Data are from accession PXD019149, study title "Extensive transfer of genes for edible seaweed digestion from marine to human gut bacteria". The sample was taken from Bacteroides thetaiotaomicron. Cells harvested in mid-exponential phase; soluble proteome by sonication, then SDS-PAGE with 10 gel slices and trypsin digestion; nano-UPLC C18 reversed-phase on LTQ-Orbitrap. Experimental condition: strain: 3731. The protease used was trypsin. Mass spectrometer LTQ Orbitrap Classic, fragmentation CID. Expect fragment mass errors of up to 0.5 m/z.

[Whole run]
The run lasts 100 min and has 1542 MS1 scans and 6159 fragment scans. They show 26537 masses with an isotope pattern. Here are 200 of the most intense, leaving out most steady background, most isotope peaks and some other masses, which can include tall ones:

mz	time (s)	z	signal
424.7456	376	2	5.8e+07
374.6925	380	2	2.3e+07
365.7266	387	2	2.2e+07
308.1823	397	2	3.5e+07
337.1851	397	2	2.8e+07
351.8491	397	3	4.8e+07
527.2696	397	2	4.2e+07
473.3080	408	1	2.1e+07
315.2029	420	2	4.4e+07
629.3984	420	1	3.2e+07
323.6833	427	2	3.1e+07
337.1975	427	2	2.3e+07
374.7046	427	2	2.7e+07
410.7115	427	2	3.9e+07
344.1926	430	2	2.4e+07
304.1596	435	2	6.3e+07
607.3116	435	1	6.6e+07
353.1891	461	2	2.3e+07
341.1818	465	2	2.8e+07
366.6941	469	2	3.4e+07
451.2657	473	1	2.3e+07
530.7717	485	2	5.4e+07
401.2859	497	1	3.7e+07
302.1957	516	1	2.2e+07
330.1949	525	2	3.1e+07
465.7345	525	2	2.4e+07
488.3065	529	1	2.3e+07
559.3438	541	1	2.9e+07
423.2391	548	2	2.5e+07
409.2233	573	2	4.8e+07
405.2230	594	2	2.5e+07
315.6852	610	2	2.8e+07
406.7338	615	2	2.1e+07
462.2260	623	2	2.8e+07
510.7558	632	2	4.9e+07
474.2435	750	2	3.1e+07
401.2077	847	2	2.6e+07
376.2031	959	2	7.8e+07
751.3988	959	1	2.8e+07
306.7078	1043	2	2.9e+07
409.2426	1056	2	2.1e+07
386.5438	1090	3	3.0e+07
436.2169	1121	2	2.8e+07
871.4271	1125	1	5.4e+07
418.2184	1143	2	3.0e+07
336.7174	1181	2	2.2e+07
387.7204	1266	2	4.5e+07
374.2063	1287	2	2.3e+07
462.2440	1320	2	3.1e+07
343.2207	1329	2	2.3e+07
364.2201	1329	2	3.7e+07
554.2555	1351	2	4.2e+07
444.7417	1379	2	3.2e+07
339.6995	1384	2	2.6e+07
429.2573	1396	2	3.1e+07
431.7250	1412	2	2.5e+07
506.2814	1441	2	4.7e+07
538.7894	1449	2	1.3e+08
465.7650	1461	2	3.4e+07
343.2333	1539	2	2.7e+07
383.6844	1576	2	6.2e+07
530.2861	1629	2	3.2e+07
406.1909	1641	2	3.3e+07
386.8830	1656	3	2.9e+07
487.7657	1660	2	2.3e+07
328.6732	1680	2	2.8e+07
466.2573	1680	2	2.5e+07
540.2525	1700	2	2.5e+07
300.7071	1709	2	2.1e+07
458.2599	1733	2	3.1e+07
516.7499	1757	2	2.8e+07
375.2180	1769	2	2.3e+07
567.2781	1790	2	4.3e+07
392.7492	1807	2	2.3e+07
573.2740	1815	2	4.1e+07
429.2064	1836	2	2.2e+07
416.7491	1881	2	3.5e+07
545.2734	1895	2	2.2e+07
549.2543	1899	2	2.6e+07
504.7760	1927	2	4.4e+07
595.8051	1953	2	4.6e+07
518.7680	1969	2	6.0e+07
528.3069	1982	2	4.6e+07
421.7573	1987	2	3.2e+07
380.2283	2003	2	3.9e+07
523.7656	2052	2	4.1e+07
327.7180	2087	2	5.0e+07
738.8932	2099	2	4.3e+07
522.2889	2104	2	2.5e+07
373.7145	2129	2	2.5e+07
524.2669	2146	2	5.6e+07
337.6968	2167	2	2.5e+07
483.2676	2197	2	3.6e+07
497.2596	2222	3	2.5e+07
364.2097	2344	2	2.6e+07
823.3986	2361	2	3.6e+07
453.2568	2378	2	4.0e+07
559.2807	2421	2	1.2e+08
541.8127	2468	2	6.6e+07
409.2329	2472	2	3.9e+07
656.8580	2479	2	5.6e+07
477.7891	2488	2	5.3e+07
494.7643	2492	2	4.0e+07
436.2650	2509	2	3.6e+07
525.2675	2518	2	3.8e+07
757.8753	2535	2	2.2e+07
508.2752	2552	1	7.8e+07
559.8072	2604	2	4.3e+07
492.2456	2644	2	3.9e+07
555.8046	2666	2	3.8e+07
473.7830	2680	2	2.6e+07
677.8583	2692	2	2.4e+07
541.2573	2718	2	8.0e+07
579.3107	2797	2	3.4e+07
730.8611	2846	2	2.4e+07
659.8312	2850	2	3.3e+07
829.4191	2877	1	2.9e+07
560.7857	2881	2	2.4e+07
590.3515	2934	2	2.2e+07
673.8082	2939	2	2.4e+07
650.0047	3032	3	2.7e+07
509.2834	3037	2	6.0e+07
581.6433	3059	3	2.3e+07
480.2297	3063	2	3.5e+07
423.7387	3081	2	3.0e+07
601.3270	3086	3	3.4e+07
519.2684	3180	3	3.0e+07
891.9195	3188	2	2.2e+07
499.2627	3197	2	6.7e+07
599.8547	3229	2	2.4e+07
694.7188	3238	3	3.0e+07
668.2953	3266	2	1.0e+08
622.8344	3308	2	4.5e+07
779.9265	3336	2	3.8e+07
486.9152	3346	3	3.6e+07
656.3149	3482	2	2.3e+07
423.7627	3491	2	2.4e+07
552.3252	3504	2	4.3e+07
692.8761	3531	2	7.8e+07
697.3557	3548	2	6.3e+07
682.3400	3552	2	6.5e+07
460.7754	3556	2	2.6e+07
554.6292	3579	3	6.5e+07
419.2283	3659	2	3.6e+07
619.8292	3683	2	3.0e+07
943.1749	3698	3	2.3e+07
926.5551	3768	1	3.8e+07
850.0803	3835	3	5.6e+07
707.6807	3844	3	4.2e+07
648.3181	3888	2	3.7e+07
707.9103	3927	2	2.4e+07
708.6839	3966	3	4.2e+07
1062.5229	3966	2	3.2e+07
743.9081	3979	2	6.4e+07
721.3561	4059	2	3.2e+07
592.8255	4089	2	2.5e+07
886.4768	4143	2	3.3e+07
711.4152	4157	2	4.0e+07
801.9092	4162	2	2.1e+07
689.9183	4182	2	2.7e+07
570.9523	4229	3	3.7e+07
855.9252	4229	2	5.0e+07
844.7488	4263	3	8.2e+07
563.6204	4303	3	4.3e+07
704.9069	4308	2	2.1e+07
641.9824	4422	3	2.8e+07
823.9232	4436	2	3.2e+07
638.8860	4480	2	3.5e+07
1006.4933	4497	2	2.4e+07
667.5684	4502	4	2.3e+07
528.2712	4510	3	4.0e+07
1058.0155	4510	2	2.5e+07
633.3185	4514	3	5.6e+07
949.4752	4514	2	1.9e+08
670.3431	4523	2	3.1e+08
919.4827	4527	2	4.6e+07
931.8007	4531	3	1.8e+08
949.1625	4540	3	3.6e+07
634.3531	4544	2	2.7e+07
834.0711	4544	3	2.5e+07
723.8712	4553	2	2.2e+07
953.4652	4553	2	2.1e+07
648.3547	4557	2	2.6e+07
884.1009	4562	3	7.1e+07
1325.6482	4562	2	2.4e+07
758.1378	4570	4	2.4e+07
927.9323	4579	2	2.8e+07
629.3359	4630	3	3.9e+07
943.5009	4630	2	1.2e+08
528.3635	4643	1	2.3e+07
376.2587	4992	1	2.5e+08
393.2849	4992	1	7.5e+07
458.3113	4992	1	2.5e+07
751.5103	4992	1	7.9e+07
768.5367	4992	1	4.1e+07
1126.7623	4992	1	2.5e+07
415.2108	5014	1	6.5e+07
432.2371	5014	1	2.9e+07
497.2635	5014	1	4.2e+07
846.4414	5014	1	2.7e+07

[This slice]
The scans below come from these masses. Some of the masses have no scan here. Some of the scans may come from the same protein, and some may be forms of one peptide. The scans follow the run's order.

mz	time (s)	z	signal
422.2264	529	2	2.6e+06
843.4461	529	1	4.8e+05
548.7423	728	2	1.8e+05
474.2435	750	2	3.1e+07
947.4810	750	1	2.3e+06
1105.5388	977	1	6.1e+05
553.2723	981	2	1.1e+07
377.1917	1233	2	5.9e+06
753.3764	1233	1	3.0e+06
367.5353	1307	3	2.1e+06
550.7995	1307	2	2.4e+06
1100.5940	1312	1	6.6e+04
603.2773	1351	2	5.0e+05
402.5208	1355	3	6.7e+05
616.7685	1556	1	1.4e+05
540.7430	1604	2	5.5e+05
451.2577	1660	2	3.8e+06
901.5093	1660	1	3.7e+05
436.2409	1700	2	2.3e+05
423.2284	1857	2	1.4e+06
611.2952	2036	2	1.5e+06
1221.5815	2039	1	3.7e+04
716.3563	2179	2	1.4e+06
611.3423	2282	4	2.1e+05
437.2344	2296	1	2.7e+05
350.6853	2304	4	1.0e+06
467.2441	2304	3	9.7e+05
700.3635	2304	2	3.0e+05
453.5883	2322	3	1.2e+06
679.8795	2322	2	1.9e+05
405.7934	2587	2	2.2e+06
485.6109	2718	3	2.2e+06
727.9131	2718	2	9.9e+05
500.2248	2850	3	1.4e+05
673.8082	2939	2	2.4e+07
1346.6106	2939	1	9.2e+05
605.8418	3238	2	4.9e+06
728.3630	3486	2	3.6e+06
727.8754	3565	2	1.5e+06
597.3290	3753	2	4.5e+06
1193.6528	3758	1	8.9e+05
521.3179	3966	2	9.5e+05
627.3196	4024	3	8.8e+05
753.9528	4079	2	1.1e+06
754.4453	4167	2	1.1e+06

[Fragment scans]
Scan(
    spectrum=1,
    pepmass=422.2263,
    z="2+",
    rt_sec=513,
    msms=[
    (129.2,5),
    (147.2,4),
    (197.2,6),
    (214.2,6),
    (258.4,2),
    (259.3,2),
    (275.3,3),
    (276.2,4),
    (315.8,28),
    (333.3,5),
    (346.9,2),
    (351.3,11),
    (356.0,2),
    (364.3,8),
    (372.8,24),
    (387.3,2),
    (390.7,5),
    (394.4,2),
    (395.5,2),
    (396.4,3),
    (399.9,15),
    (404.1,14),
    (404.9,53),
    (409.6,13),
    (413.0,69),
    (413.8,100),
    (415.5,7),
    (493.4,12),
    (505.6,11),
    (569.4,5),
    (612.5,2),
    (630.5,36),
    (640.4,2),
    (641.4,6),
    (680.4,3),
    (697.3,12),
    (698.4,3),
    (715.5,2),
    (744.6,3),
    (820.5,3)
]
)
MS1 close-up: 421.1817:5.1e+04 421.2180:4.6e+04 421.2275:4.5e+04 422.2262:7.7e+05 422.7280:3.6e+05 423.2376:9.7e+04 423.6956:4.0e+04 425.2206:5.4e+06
Fragment annotation: 413.0 = precursor-H2O++ | 630.5 = y5+ | 315.8 = y5++ | 372.8 = y6++ | 493.4 = y4+ | 697.3 = b6+ | 351.3 = b3+ | 214.2 = b2+ | 197.2 = b2-NH3+ | 569.4 = b5+ | 333.3 = b3-H2O+ | 129.2 = y1-H2O+ | 147.2 = y1+ | 698.4 = b6+ isotope | 275.3 = y2+ | 744.6 = y6+ | 680.4 = b6-NH3+ | 394.4 = a4+
Proposed peptides:
- VNHAFQK, 0.98
Source protein: YtxH domain-containing protein (DW011_20735, A0A415LVT3)

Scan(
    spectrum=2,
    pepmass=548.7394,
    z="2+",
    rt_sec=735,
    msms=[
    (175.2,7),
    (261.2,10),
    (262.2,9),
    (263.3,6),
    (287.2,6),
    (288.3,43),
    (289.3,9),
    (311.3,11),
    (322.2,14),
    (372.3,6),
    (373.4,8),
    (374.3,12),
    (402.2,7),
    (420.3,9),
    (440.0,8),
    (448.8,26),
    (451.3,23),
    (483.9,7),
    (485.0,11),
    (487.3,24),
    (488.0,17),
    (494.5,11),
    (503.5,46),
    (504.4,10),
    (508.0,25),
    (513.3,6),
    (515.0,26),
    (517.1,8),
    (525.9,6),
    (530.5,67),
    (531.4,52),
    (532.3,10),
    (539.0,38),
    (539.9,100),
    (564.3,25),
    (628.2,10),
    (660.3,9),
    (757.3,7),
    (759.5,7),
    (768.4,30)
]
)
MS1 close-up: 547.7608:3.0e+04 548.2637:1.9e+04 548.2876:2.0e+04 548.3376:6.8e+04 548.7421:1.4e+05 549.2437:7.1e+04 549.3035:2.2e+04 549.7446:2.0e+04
Fragment annotation: 539.9 = precursor-H2O++ | 768.4 = y6+ | 448.8 = y7++ | 564.3 = y4+ | 451.3 = y3+ | 322.2 = y2+ | 311.3 = b3-H2O+ | 628.2 = b6-H2O+ | 175.2 = y1+ | 757.3 = b7-H2O+
Proposed peptides:
- EAQGM(ox)LEM(ox)R, 0.99
Source protein: Transcription elongation factor GreA (greA, Q8A4N4)

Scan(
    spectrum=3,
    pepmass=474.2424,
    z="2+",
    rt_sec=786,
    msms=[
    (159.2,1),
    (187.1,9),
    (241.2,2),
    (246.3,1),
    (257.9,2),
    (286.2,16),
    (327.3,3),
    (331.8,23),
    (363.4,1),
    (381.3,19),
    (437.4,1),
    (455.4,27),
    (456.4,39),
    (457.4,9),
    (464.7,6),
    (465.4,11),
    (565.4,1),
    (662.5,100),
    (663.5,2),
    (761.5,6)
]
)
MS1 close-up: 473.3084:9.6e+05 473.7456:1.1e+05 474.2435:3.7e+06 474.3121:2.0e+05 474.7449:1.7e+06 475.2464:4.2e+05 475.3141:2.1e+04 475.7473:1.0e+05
Fragment annotation: 662.5 = y6+ | 456.4 = a5+ | 331.8 = y6++ | 381.3 = y7++ | 286.2 = b3+ | 465.4 = precursor-H2O++ | 187.1 = b2+ | 761.5 = y7+ | 663.5 = y6+ isotope | 159.2 = a2+ | 363.4 = y3+
Proposed peptides:
- GEVPTTTSR, 0.99
Source protein: DUF3244 domain-containing protein (DW780_00715, A0A0P0ETU4)

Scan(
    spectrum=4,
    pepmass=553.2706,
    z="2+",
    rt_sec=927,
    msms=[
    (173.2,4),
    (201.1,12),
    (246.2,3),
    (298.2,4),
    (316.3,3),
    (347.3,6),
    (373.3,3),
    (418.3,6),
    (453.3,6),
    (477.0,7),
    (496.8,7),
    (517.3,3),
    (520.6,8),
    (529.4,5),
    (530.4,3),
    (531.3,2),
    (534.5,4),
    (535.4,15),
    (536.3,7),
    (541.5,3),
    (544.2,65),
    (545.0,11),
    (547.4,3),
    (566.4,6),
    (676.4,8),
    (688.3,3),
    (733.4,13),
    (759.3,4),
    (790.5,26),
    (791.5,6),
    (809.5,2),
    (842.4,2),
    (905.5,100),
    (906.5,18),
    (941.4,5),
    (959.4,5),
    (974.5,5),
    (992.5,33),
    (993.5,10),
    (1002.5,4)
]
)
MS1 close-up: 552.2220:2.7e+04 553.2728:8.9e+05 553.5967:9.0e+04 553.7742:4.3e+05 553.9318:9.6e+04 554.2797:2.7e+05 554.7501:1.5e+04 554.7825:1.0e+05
Fragment annotation: 905.5 = y9+ | 544.2 = precursor-H2O++ | 992.5 = y10+ | 790.5 = y8+ | 906.5 = y9+ isotope | 733.4 = y7+ | 201.1 = b2+ | 993.5 = y10+ isotope | 676.4 = y6+ | 496.8 = y10++ | 347.3 = y3+ | 791.5 = y8+ isotope | 453.3 = y9++ | 418.3 = y4+ | 959.4 = b10+ | 529.4 = y5-H2O+ | 974.5 = y10-H2O+ | 173.2 = a2+ | 759.3 = b8+ | 298.2 = b3-H2O+ | 373.3 = b4+ | 316.3 = b3+ | 547.4 = y5+ | 688.3 = b7+ | 246.2 = y2+ | 842.4 = b9-H2O+
Proposed peptides:
- ISDGGEEATVK, 0.99
Source protein: Membrane protein (BatF92_40000, A0A679HTW0)

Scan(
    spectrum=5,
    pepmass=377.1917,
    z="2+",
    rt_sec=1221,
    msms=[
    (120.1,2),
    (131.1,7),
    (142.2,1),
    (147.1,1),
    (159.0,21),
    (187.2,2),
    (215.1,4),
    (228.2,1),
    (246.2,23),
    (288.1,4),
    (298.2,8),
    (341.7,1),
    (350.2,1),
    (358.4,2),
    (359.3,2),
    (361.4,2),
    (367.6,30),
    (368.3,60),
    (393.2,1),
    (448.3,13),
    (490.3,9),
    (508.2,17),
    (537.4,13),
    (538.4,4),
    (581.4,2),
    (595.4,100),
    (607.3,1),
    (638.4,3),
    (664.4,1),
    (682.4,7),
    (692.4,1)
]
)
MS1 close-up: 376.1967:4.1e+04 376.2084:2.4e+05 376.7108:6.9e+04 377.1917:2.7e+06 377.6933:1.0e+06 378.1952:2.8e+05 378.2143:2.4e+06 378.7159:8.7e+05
Fragment annotation: 595.4 = y5+ | 368.3 = precursor-H2O++ | 246.2 = y2+ | 159.0 = b2+ | 508.2 = b5+ | 448.3 = y4+ | 490.3 = b5-H2O+ | 298.2 = y5++ | 131.1 = a2+ | 682.4 = y6+ | 288.1 = b3-H2O+ | 361.4 = y3+ | 120.1 = imm F | 607.3 = b6+ | 393.2 = b4+ | 147.1 = y1+
Proposed peptides:
- ASFSDVK, 0.99
Source protein: Membrane protein (BatF92_40000, A0A679HTW0)

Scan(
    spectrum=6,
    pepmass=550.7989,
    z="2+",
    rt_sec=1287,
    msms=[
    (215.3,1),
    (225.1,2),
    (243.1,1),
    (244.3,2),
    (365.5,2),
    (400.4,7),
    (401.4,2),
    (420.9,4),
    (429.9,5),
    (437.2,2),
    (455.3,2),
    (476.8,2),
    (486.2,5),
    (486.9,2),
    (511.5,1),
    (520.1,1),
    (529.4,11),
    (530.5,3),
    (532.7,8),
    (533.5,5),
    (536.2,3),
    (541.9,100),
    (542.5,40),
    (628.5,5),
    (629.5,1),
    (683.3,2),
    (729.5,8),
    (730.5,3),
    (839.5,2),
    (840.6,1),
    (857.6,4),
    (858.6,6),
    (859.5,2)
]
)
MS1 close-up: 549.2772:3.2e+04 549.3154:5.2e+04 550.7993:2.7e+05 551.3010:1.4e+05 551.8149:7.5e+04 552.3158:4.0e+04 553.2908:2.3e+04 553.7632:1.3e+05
Fragment annotation: 541.9 = precursor-H2O++ | 529.4 = y4+ | 729.5 = y6+ | 400.4 = y3+ | 858.6 = y7+ | 429.9 = y7++ | 486.2 = y8++ | 628.5 = y5+ | 857.6 = b7+ | 730.5 = y6+ isotope | 530.5 = y4+ isotope | 365.5 = y6++ | 244.3 = y2+ | 859.5 = y7+ isotope | 401.4 = y3+ isotope | 629.5 = y5+ isotope
Proposed peptides:
- ELETVERPK, 0.99
Source protein: Transcription elongation factor GreA (greA, Q8A4N4)

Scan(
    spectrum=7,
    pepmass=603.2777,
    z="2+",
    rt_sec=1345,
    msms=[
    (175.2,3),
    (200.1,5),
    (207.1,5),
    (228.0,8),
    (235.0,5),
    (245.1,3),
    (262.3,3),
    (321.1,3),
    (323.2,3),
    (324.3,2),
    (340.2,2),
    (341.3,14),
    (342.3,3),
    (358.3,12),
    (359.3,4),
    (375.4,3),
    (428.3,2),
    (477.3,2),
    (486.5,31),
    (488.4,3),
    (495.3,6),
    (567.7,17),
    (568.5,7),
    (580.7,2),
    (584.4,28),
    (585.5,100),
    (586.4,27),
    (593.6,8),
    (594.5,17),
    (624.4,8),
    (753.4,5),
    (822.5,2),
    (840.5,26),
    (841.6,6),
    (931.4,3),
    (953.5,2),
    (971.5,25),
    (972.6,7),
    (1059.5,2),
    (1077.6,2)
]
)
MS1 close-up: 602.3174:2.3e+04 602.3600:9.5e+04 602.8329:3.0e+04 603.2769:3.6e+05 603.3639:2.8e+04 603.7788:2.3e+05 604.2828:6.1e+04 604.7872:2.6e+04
Fragment annotation: 486.5 = y8++ | 840.5 = y7+ | 971.5 = y8+ | 567.7 = y9++ | 594.5 = precursor-H2O++ | 624.4 = y5+ | 972.6 = y8+ isotope | 841.6 = y7+ isotope | 495.3 = y4+ | 235.0 = b2+ | 207.1 = a2+ | 753.4 = y6+ | 931.4 = b8+ | 953.5 = y8-H2O+ | 822.5 = y7-H2O+ | 1059.5 = b9+
Proposed peptides:
- AYMSEEGYKK, 0.99
Source protein: Transcription elongation factor GreA (greA, Q8A4N4)

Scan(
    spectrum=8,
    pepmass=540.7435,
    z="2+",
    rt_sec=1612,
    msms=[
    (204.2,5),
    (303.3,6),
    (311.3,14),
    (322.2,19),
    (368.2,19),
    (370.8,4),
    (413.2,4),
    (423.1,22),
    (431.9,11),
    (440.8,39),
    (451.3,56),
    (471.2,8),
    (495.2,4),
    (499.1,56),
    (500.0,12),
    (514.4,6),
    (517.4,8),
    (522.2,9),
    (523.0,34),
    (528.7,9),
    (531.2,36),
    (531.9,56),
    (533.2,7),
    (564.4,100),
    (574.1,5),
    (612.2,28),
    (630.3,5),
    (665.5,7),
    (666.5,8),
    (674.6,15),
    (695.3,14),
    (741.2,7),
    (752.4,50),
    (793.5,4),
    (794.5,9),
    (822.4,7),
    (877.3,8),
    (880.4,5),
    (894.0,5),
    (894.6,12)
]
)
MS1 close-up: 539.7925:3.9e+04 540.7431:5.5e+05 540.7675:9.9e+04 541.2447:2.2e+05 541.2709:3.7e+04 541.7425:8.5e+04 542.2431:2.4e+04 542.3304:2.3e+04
Against scan 2, the neutral mass is about 15.99 Da lighter. Shared peaks include that scan's y2+, y3+ and y4+. Shifted by that mass, divided by the ion's charge: that scan's y6+ to 752.4, y7++ to 440.8.
Fragment annotation: 564.4 = y4+ | 531.9 = precursor-H2O++ | 451.3 = y3+ | 752.4 = y6+ | 440.8 = y7++ | 322.2 = y2+ | 368.2 = b4-H2O+ | 311.3 = b3-H2O+ | 695.3 = y5+ | 431.9 = y7-H2O++ | 741.2 = b7-H2O+ | 630.3 = b6+ | 880.4 = y7+
Proposed peptides:
- EAQGMLEM(ox)R, 0.99
Source protein: Transcription elongation factor GreA (greA, Q8A4N4)

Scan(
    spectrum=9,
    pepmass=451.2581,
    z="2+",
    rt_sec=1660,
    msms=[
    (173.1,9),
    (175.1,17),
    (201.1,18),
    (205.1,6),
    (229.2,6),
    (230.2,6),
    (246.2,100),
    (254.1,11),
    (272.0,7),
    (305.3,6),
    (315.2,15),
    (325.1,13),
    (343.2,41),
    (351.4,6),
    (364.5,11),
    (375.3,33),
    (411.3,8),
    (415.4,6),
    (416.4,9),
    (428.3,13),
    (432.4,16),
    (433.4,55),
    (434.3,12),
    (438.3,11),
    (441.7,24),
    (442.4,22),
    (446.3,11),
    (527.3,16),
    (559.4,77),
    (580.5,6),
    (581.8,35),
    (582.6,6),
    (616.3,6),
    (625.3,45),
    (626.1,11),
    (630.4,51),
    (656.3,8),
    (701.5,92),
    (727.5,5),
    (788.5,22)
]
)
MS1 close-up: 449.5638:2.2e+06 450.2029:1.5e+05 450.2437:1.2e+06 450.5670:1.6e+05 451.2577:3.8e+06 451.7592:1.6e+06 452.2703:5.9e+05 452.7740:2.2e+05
Fragment annotation: 246.2 = y2+ | 701.5 = y7+ | 559.4 = y5+ | 630.4 = y6+ | 343.2 = b4+ | 375.3 = y3+ | 788.5 = y8+ | 442.4 = precursor-H2O++ | 201.1 = b2+ | 175.1 = y1+ | 527.3 = b6+ | 428.3 = y4-H2O+ | 254.1 = b3-H2O+ | 438.3 = b5-H2O+ | 446.3 = y4+ | 173.1 = a2+ | 351.4 = y7++ | 229.2 = y2-NH3+ | 727.5 = b8+
Proposed peptides:
- ISAAIAEAR, 0.99
Source protein: Transcription elongation factor GreA (greA, Q8A4N4)

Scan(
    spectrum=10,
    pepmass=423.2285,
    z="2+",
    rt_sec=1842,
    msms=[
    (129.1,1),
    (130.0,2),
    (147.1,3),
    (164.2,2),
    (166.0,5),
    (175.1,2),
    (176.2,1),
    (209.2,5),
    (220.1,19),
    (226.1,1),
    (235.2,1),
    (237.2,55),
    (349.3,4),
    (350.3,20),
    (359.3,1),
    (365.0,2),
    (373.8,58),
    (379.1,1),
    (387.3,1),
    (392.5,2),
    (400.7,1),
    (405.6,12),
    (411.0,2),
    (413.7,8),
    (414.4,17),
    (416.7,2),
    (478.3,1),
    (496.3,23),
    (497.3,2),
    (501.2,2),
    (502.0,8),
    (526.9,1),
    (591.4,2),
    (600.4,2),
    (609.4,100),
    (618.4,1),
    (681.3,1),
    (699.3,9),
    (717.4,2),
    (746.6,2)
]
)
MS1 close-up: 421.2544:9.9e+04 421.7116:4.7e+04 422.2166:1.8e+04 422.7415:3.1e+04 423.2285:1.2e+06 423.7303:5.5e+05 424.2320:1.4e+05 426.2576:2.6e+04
Fragment annotation: 609.4 = y5+ | 373.8 = y6++ | 237.2 = b2+ | 496.3 = y4+ | 350.3 = b3+ | 220.1 = b2-NH3+ | 414.4 = precursor-H2O++ | 699.3 = b6+ | 209.2 = a2+ | 349.3 = y3+ | 147.1 = y1+ | 746.6 = y6+
Proposed peptides:
- VHIFSDK, 0.99
Source protein: YtxH domain-containing protein (DW011_20735, A0A415LVT3)

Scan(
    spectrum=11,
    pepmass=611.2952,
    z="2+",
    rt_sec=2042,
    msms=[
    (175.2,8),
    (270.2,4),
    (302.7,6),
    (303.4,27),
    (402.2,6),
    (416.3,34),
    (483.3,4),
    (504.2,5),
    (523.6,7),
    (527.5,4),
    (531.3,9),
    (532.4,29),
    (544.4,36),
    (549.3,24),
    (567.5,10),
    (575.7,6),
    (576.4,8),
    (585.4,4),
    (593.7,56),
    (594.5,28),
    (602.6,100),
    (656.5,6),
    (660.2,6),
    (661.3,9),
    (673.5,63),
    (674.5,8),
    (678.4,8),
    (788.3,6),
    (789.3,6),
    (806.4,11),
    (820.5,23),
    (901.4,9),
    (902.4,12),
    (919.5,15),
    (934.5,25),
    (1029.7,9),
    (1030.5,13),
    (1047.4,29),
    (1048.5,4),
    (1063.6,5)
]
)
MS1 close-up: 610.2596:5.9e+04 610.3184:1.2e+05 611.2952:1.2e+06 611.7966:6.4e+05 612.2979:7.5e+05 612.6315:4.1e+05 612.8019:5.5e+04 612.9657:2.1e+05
Fragment annotation: 602.6 = precursor-H2O++ | 673.5 = y5+ | 544.4 = y4+ | 416.3 = y3+ | 1047.4 = b9+ | 532.4 = y8++ or b5-NH3+ | 303.4 = y2+ | 934.5 = y7+ | 549.3 = b5+ | 820.5 = y6+ | 919.5 = b8+ | 1030.5 = b9-NH3+ | 902.4 = b8-NH3+ | 806.4 = b7+ | 531.3 = b5-H2O+ | 661.3 = b6-NH3+ | 1029.7 = b9-H2O+ | 901.4 = b8-H2O+ | 678.4 = b6+ | 175.2 = y1+ | 674.5 = y5+ isotope | 660.2 = b6-H2O+ | 402.2 = b4+ | 789.3 = b7-NH3+ | 788.3 = b7-H2O+ | 656.5 = y5-NH3+ | 1063.6 = y8+ | 1048.5 = b9+ isotope | 270.2 = b3-H2O+ | 527.5 = y4-NH3+
Proposed peptides:
- ASENFEQLQR, 0.99
Source protein: LemA family protein (GAN93_18655, A0A7J5JEF1)

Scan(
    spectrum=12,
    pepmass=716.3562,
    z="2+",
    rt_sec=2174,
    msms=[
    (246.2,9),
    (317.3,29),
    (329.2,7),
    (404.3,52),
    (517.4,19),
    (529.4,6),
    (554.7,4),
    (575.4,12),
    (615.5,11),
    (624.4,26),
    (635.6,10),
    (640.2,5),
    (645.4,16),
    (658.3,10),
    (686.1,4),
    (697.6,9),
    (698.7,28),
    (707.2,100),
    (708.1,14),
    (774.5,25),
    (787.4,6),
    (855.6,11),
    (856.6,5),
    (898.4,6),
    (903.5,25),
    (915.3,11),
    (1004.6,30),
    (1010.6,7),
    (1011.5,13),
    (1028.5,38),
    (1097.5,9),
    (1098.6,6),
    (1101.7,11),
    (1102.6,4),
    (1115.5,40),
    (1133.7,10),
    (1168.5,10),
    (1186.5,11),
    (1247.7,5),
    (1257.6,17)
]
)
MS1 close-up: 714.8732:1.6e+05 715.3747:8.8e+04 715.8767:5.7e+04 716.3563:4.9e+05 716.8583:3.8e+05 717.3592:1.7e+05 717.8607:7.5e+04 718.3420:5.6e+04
Fragment annotation: 707.2 = precursor-H2O++ | 404.3 = y4+ | 1115.5 = b10+ | 1028.5 = b9+ | 1004.6 = y9+ | 317.3 = y3+ | 624.4 = y11++ | 774.5 = y7+ | 903.5 = y8+ | 517.4 = y5+ | 1257.6 = b12+ | 645.4 = y6+ | 1011.5 = b9-NH3+ | 615.5 = y11-H2O++ | 915.3 = b8+ | 1186.5 = b11+ | 1133.7 = y10+ | 1168.5 = b11-H2O+ | 658.3 = b6+ | 1097.5 = b10-H2O+ | 246.2 = y2+ | 1010.6 = b9-H2O+ | 787.4 = b7+ | 898.4 = b8-NH3+ | 529.4 = b5+ | 1247.7 = y11+ | 640.2 = b6-H2O+
Proposed peptides:
- ALNETEEQLSAAR, 0.99
Source protein: LemA family protein (GAN93_18655, A0A7J5JEF1)

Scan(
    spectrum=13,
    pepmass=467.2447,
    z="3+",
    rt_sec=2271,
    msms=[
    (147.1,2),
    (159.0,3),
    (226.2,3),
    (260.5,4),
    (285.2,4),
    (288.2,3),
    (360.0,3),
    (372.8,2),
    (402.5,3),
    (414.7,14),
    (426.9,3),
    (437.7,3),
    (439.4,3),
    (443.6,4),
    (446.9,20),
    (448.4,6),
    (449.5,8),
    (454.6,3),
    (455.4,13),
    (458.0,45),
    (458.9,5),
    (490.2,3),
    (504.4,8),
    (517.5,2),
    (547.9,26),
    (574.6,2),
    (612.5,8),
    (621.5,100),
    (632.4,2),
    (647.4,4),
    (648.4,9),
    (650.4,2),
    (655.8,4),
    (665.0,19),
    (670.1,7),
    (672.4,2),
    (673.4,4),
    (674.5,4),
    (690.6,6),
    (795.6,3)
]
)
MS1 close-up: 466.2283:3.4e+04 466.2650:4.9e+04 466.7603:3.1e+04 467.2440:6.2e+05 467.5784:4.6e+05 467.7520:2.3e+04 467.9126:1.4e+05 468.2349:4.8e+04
Relative to scan 5, the neutral mass is about 646.34 Da heavier. Recurring here: that scan's b2+ and y1+. Shifted by that mass, divided by the ion's charge: scan 5's y5++ to 621.5 (y10++ here).
Fragment annotation: 621.5 = y10++ | 547.9 = y9++ | 446.9 = y7++ | 665.0 = y11++ | 414.7 = y10+++ | 648.4 = y5-NH3+ | 504.4 = y8++ | 647.4 = y5-H2O+ | 159.0 = b2+ | 288.2 = b3-H2O+ | 147.1 = y1+
Proposed peptides:
- ASFSDVKENFKK, 0.99
Source protein: Membrane protein (BatF92_40000, A0A679HTW0)

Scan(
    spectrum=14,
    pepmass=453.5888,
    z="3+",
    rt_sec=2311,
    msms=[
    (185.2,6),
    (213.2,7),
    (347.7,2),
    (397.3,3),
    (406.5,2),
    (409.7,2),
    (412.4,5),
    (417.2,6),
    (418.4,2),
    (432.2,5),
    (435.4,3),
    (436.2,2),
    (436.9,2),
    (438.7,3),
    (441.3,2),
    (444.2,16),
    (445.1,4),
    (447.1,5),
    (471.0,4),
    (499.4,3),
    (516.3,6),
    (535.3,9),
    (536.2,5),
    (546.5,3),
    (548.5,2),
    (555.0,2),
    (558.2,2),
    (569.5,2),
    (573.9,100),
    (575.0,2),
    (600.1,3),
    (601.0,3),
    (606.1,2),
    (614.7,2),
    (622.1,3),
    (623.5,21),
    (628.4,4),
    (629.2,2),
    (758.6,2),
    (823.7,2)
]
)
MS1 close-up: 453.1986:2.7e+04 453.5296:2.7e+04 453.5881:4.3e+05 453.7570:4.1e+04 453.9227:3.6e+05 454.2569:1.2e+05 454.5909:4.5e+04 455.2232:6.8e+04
Fragment annotation: 573.9 = y10++ | 623.5 = y11++ | 535.3 = b10++ | 213.2 = b2+ | 516.3 = y9++ | 185.2 = a2+ | 412.4 = y7++ | 499.4 = y4+
Proposed peptides:
- IVDAHPNLPINR, 0.90
Source protein: HD domain-containing protein (PO127_07065, A0AAP3SDJ6)

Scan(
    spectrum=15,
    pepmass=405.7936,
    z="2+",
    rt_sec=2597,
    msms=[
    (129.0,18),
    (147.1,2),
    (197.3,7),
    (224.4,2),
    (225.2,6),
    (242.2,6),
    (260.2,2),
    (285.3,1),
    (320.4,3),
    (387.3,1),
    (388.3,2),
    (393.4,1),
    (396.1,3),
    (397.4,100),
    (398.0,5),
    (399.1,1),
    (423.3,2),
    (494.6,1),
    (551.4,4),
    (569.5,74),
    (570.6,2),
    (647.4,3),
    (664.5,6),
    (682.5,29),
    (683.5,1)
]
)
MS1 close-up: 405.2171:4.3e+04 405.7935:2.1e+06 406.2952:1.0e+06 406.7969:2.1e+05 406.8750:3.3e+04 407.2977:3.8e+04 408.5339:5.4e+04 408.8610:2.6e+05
Fragment annotation: 569.5 = y5+ | 682.5 = y6+ | 129.0 = y1-H2O+ | 664.5 = b6+ | 225.2 = b2-NH3+ | 551.4 = b5+ | 647.4 = b6-NH3+ | 147.1 = y1+ | 570.6 = y5+ isotope | 260.2 = y2+ | 683.5 = y6+ isotope
Proposed peptides:
- KLPLVLK, 0.95
Source protein: DUF3244 domain-containing protein (DW780_00715, A0A0P0ETU4)

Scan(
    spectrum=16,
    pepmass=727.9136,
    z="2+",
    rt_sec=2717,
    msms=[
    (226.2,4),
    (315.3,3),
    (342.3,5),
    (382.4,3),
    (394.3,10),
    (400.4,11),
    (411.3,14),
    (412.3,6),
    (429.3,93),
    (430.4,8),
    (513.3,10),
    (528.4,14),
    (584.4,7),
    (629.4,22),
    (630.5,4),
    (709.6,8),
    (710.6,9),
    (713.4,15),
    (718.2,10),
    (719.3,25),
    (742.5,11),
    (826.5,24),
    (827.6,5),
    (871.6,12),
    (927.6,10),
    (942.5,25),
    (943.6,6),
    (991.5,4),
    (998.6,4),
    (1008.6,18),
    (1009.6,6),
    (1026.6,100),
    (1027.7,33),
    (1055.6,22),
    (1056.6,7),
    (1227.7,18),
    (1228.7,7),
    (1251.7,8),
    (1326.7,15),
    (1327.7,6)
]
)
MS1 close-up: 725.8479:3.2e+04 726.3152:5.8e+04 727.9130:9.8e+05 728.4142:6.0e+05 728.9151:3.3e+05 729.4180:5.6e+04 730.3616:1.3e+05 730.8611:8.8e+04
Fragment annotation: 1026.6 = b10+ | 429.3 = y4+ | 1027.7 = b10+ isotope | 719.3 = precursor-H2O++ | 942.5 = y9+ | 826.5 = b8+ | 629.4 = y6+ | 1055.6 = y10+ | 1008.6 = b10-H2O+ | 1227.7 = y12+ | 1326.7 = y13+ | 713.4 = b7+ | 528.4 = y5+ | 411.3 = y4-H2O+ | 871.6 = y8+ | 400.4 = b4+ | 742.5 = y7+ | 927.6 = b9+ | 513.3 = b5+ | 1251.7 = b12+ | 430.4 = y4+ isotope | 1228.7 = y12+ isotope | 1056.6 = y10+ isotope | 584.4 = b6+ | 943.6 = y9+ isotope | 1327.7 = y13+ isotope | 827.6 = b8+ isotope | 630.5 = y6+ isotope | 998.6 = a10+ | 315.3 = y3-NH3+ | 382.4 = b4-H2O+
Proposed peptides:
- KVGDIAEITVPQGK, 0.99
Source protein: Transcription elongation factor GreA (greA, Q8A4N4)

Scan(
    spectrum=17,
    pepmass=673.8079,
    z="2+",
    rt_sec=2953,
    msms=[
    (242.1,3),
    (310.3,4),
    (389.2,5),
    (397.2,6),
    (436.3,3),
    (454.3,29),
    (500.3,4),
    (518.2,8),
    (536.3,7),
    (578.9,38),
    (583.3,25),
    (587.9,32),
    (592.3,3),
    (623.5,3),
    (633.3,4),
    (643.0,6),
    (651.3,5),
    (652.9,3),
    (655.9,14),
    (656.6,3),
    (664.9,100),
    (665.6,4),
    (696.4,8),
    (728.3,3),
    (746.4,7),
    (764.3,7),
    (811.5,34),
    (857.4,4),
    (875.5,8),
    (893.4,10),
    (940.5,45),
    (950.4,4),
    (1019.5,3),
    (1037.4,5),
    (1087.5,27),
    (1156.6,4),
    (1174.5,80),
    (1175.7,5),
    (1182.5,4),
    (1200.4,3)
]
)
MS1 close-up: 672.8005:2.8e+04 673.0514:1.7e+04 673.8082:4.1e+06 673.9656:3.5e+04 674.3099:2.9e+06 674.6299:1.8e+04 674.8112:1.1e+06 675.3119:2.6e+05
Fragment annotation: 664.9 = precursor-H2O++ | 1174.5 = y10+ | 940.5 = y8+ | 578.9 = y10-H2O++ | 811.5 = y7+ | 587.9 = y10++ | 454.3 = y4+ | 1087.5 = y9+ | 583.3 = y5+ | 893.4 = b8+ | 696.4 = y6+ | 518.2 = b5-H2O+ | 875.5 = b8-H2O+ | 746.4 = b7-H2O+ | 536.3 = b5+ | 764.3 = b7+ | 397.2 = y3+ | 651.3 = b6+ | 389.2 = b4-H2O+ | 1175.7 = y10+ isotope | 1037.4 = b10+ | 310.3 = y2+ | 633.3 = b6-H2O+ | 950.4 = b9+ | 1156.6 = y10-H2O+ | 1182.5 = b11-H2O+ | 436.3 = y4-H2O+ | 1200.4 = b11+ | 1019.5 = b10-H2O+ | 623.5 = y11++ | 242.1 = b3-H2O+
Proposed peptides:
- TASFEDIEGSYK, 0.99
Source protein: Membrane protein (BatF92_40000, A0A679HTW0)

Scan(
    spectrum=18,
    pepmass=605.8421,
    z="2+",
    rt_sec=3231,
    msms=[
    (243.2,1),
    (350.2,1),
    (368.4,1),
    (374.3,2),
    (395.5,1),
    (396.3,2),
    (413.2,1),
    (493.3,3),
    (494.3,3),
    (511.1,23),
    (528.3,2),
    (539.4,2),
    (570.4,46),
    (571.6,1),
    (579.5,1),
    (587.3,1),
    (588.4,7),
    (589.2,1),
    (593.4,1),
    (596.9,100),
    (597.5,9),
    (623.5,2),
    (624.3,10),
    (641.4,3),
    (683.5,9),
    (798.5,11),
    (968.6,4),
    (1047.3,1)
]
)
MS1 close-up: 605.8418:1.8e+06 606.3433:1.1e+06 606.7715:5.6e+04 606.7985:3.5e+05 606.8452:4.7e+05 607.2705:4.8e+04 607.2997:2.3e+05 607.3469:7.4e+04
Fragment annotation: 596.9 = precursor-H2O++ | 570.4 = y5+ | 511.1 = b5-NH3+ | 798.5 = y7+ | 624.3 = b6-NH3+ | 683.5 = y6+ | 968.6 = y9+ | 641.4 = b6+ | 528.3 = b5+ | 396.3 = b4-NH3+ | 374.3 = y3+ | 623.5 = b6-H2O+ | 413.2 = b4+ | 571.6 = y5+ isotope
Proposed peptides:
- QNGLDIPVNLK, 0.99
Source protein: Membrane protein (BatF92_40000, A0A679HTW0)

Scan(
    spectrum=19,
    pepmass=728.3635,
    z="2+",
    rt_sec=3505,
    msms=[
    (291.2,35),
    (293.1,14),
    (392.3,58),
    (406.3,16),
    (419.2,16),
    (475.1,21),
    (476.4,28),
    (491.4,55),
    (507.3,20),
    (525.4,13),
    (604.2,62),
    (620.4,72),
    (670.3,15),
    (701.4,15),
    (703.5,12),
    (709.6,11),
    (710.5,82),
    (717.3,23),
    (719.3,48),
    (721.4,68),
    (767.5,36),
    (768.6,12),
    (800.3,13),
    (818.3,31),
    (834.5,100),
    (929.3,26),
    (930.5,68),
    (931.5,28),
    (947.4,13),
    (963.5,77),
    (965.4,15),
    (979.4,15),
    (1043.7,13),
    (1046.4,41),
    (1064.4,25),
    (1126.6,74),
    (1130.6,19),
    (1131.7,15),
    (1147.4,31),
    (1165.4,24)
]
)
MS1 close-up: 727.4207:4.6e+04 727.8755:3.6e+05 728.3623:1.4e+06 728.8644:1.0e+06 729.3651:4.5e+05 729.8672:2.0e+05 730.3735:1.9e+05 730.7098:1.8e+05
Fragment annotation: 930.5 = y7+ | 604.2 = y5+ | 719.3 = precursor-H2O++ | 767.5 = y6+ | 476.4 = y4+ | 931.5 = y7+ isotope | 507.3 = b6-H2O+ | 1130.6 = y9+ | 419.2 = y3+ | 525.4 = b6+ | 1043.7 = y8+ | 768.6 = y6+ isotope
Proposed peptides:
- GPVASIYYQGLMR as its M+1 isotope, 0.50
Source protein: Flagellar motor protein MotA (BatF92_33570, A0A0P0FB67), if the peptide is right

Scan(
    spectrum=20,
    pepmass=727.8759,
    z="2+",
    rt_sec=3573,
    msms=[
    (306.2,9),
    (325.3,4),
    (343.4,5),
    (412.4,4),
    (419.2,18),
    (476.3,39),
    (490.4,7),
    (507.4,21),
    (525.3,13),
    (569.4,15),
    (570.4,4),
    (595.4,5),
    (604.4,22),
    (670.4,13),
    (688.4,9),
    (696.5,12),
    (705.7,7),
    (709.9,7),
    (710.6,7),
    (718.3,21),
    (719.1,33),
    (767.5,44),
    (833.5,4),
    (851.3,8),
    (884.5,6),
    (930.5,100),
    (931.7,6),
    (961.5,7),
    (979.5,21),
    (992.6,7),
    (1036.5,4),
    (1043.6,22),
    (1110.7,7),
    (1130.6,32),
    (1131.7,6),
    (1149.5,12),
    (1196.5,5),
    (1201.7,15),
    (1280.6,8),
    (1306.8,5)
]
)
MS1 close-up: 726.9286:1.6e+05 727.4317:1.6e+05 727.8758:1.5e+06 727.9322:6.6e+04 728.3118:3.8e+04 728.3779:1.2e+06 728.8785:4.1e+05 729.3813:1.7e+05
Fragment annotation: 930.5 = y7+ | 767.5 = y6+ | 476.3 = y4+ | 719.1 = precursor-H2O++ | 1130.6 = y9+ | 604.4 = y5+ | 1043.6 = y8+ | 979.5 = b9+ | 507.4 = b6-H2O+ | 419.2 = y3+ | 1201.7 = y10+ | 525.3 = b6+ | 670.4 = b7-H2O+ | 1149.5 = b11+ | 306.2 = y2+ | 688.4 = b7+ | 1280.6 = b12+ | 961.5 = b9-H2O+ | 931.7 = y7+ isotope | 325.3 = b4+ | 1036.5 = b10+ | 833.5 = b8-H2O+ | 412.4 = b5+
Proposed peptides:
- GPVASIYYQGLMR, 0.99
Source protein: Flagellar motor protein MotA (BatF92_33570, A0A0P0FB67)

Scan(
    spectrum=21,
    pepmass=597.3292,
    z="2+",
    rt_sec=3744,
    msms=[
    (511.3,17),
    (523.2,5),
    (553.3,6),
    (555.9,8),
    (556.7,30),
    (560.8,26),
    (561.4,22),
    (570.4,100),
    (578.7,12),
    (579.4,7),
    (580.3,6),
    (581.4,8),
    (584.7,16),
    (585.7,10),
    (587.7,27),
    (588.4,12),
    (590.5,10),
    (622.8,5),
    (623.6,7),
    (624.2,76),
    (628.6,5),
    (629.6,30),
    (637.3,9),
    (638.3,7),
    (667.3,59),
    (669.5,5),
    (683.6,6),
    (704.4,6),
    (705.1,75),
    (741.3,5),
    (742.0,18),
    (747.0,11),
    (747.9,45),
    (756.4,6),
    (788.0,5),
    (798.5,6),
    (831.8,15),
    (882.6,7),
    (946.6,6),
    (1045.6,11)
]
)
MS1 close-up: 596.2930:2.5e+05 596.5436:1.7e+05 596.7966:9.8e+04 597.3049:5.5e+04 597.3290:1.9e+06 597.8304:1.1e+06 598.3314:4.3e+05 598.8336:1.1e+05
Compared with scan 18, this peptide measures about 17.03 Da lighter. Shared peaks include scan 18's y5+, y6+ and y7+. Shifted by that mass: that scan's b5+ to 511.3, b6+ to 624.2.
Fragment annotation: 570.4 = y5+ | 624.2 = b6+ | 511.3 = b5+ | 704.4 = b7-NH3+ | 798.5 = y7+ | 553.3 = y5-NH3+ | 683.6 = y6+
Proposed peptides:
- (pyro)-QNGLDIPVNLK, 0.90
Source protein: Membrane protein (BatF92_40000, A0A679HTW0)

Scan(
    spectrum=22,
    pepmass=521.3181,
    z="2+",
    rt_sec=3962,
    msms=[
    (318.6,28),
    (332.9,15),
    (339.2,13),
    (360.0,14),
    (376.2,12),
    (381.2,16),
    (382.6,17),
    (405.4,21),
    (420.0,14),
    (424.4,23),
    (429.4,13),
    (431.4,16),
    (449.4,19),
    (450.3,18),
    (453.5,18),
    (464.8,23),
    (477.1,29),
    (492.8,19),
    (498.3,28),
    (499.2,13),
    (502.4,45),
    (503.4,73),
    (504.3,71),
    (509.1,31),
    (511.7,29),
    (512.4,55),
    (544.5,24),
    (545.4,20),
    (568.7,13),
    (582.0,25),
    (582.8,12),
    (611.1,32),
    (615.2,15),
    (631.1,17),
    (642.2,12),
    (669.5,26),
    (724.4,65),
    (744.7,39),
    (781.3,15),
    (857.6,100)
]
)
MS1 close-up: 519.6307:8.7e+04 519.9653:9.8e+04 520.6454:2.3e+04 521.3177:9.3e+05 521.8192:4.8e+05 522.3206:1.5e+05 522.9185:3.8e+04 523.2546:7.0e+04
Fragment annotation: 857.6 = y8+ | 724.4 = b7+ | 512.4 = precursor-H2O++ | 744.7 = y7+ | 498.3 = b5+ | 544.5 = y5+ | 464.8 = y9++ | 431.4 = y4+ | 429.4 = y8++ | 499.2 = b5+ isotope
Proposed peptides:
- LALEALLGNK, 0.99
Source protein: 3-dehydroquinate dehydratase (aroQ, Q8A3W2)

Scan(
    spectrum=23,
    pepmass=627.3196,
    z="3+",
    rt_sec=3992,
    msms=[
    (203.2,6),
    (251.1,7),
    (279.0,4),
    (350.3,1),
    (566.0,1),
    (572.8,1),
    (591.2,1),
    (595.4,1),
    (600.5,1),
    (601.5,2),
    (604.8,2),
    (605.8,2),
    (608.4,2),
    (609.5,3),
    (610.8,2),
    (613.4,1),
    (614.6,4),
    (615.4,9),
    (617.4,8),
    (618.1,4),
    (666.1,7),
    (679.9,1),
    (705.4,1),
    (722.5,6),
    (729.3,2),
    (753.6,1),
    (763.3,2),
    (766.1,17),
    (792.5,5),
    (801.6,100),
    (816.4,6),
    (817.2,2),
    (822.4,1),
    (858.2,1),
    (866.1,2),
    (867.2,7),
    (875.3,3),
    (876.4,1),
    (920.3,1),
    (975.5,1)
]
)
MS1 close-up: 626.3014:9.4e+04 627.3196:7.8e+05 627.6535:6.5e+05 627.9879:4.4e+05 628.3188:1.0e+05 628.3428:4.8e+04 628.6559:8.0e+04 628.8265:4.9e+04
Fragment annotation: 801.6 = y16++ | 766.1 = y15++ | 615.4 = y6-NH3+ | 666.1 = y13++ | 867.2 = y17++ | 251.1 = a2+ | 722.5 = y14++ | 792.5 = y16-H2O++ | 279.0 = b2+
Proposed peptides:
- FMASIEAALEKGDVEAAK, 0.90
Source protein: Flagellar motor protein MotA (BatF92_33570, A0A0P0FB67)

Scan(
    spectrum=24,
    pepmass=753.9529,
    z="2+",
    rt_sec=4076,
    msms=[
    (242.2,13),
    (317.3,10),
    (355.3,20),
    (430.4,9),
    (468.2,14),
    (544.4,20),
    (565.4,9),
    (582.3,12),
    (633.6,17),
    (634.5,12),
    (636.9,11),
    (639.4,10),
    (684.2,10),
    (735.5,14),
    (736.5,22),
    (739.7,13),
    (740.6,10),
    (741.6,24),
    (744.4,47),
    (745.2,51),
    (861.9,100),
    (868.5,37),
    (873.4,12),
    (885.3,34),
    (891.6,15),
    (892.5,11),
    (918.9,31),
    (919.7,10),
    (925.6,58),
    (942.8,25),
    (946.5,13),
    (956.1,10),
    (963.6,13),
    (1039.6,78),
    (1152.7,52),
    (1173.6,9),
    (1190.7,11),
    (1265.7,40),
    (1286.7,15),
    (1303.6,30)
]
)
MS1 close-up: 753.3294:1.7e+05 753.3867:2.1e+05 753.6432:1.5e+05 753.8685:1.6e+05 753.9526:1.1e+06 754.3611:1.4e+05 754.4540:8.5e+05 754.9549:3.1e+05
Fragment annotation: 1039.6 = y10+ | 925.6 = y9+ | 1152.7 = y11+ | 745.2 = precursor-H2O++ | 1265.7 = y12+ | 868.5 = y8+ | 736.5 = b7+ | 355.3 = b3+ | 544.4 = y5+ | 633.6 = y12++ | 468.2 = b4+ | 963.6 = b9+ | 946.5 = b9-NH3+ | 242.2 = b2+ | 582.3 = b5+ | 1190.7 = b11+ | 639.4 = b6+ | 317.3 = y3+ | 565.4 = b5-NH3+ | 1173.6 = b11-NH3+ | 430.4 = y4+
Proposed peptides:
- IQIINGPNINLLGK, 0.99
Source protein: 3-dehydroquinate dehydratase (aroQ, Q8A3W2)

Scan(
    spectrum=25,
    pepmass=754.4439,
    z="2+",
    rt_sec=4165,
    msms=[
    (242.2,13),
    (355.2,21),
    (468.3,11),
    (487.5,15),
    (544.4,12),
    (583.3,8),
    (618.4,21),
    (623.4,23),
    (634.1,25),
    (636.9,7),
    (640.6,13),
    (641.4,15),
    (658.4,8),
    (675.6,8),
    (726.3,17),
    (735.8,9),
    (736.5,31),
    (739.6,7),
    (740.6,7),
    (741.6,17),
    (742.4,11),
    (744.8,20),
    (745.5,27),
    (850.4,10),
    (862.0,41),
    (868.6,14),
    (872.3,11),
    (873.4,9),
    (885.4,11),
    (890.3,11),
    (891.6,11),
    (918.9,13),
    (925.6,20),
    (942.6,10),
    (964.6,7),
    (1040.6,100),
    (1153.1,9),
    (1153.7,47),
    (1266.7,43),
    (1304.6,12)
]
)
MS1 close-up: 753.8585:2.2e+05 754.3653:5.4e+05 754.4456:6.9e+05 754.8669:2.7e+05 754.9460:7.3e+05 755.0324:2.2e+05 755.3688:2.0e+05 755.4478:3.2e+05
Against scan 24, the neutral mass is about 0.98 Da heavier. The peaks in common include scan 24's b2+, b3+, b4+, y5+, y8+ and y9+.
Fragment annotation: 1040.6 = y10+ | 1153.7 = y11+ | 1266.7 = y12+ | 745.5 = precursor-H2O++ | 634.1 = y12++ | 623.4 = b6-NH3+ | 355.2 = b3+ | 925.6 = y9+ | 868.6 = y8+ | 242.2 = b2+ | 544.4 = y5+ | 468.3 = b4+ | 583.3 = b5+ | 964.6 = b9+
Proposed peptides:
- IQIIN(deam)GPNINLLGK, 0.99
Source protein: 3-dehydroquinate dehydratase (aroQ, Q8A3W2)

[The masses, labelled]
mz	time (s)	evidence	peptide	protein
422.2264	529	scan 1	VNHAFQK	YtxH domain-containing protein (A0A415LVT3)
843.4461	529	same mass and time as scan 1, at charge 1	VNHAFQK	YtxH domain-containing protein (A0A415LVT3)
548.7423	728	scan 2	EAQGM(ox)LEM(ox)R	greA
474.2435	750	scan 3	GEVPTTTSR	DUF3244 domain-containing protein (A0A0P0ETU4)
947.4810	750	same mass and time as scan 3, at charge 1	GEVPTTTSR	DUF3244 domain-containing protein (A0A0P0ETU4)
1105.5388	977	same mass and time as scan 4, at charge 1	ISDGGEEATVK	Membrane protein (A0A679HTW0)
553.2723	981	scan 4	ISDGGEEATVK	Membrane protein (A0A679HTW0)
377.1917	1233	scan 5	ASFSDVK	Membrane protein (A0A679HTW0)
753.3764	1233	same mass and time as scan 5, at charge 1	ASFSDVK	Membrane protein (A0A679HTW0)
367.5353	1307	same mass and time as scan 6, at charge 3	ELETVERPK	greA
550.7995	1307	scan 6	ELETVERPK	greA
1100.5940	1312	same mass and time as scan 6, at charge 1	ELETVERPK	greA
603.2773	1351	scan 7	AYMSEEGYKK	greA
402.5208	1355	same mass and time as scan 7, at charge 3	AYMSEEGYKK	greA
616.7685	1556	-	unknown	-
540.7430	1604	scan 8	EAQGMLEM(ox)R	greA
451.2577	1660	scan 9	ISAAIAEAR	greA
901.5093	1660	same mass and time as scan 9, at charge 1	ISAAIAEAR	greA
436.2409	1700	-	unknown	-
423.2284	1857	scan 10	VHIFSDK	YtxH domain-containing protein (A0A415LVT3)
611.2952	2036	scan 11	ASENFEQLQR	LemA family protein (A0A7J5JEF1)
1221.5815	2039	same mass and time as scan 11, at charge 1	ASENFEQLQR	LemA family protein (A0A7J5JEF1)
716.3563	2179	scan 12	ALNETEEQLSAAR	LemA family protein (A0A7J5JEF1)
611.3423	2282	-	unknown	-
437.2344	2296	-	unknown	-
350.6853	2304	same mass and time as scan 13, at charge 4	ASFSDVKENFKK	Membrane protein (A0A679HTW0)
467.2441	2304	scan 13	ASFSDVKENFKK	Membrane protein (A0A679HTW0)
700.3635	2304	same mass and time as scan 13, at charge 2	ASFSDVKENFKK	Membrane protein (A0A679HTW0)
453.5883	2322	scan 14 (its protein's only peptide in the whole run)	IVDAHPNLPINR	HD domain-containing protein (A0AAP3SDJ6) (rests on one peptide)
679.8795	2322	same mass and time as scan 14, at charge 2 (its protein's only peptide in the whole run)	IVDAHPNLPINR	HD domain-containing protein (A0AAP3SDJ6) (rests on one peptide)
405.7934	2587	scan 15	KLPLVLK	DUF3244 domain-containing protein (A0A0P0ETU4)
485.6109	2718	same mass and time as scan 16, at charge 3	KVGDIAEITVPQGK	greA
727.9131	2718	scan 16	KVGDIAEITVPQGK	greA
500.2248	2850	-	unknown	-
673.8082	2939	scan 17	TASFEDIEGSYK	Membrane protein (A0A679HTW0)
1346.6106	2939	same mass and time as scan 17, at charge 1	TASFEDIEGSYK	Membrane protein (A0A679HTW0)
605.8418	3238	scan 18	QNGLDIPVNLK	Membrane protein (A0A679HTW0)
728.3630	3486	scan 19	GPVASIYYQGLMR as its M+1 isotope (uncertain)	Flagellar motor protein MotA (A0A0P0FB67), if the peptide is right
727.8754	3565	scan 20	GPVASIYYQGLMR	Flagellar motor protein MotA (A0A0P0FB67)
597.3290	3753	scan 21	(pyro)-QNGLDIPVNLK	Membrane protein (A0A679HTW0)
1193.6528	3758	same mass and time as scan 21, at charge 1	(pyro)-QNGLDIPVNLK	Membrane protein (A0A679HTW0)
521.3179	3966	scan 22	LALEALLGNK	aroQ
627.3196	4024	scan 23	FMASIEAALEKGDVEAAK	Flagellar motor protein MotA (A0A0P0FB67)
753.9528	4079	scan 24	IQIINGPNINLLGK	aroQ
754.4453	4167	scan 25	IQIIN(deam)GPNINLLGK	aroQ

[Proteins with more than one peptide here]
- Scans 1 and 10: 2 peptides of YtxH domain-containing protein (DW011_20735, A0A415LVT3). These scans cover residues 38-44 and 89-95 of its 98 residues.
- Scans 2, 6, 7, 8, 9 and 16: 5 peptides of Transcription elongation factor GreA (greA, Q8A4N4). These scans cover residues 2-11, 18-35, 51-59 and 131-144 of its 154 residues.
- Scans 3 and 15: 2 peptides of DUF3244 domain-containing protein (DW780_00715, A0A0P0ETU4). These scans cover residues 31-46 of its 127 residues.
- Scans 4, 5, 13, 17, 18 and 21: 5 peptides of Membrane protein (BatF92_40000, A0A679HTW0). These scans cover residues 37-48, 84-105 and 173-184 of its 196 residues.
- Scans 11 and 12: 2 peptides of LemA family protein (GAN93_18655, A0A7J5JEF1). These scans cover residues 172-194 of its 246 residues.
- Scans 20 and 23: 2 peptides of Flagellar motor protein MotA (BatF92_33570, A0A0P0FB67). These scans cover residues 104-121 and 129-141 of its 267 residues. Scan 19 may belong here too.
- Scans 22, 24 and 25: 2 peptides of 3-dehydroquinate dehydratase (aroQ, Q8A3W2). These scans cover residues 3-16 and 131-140 of its 140 residues.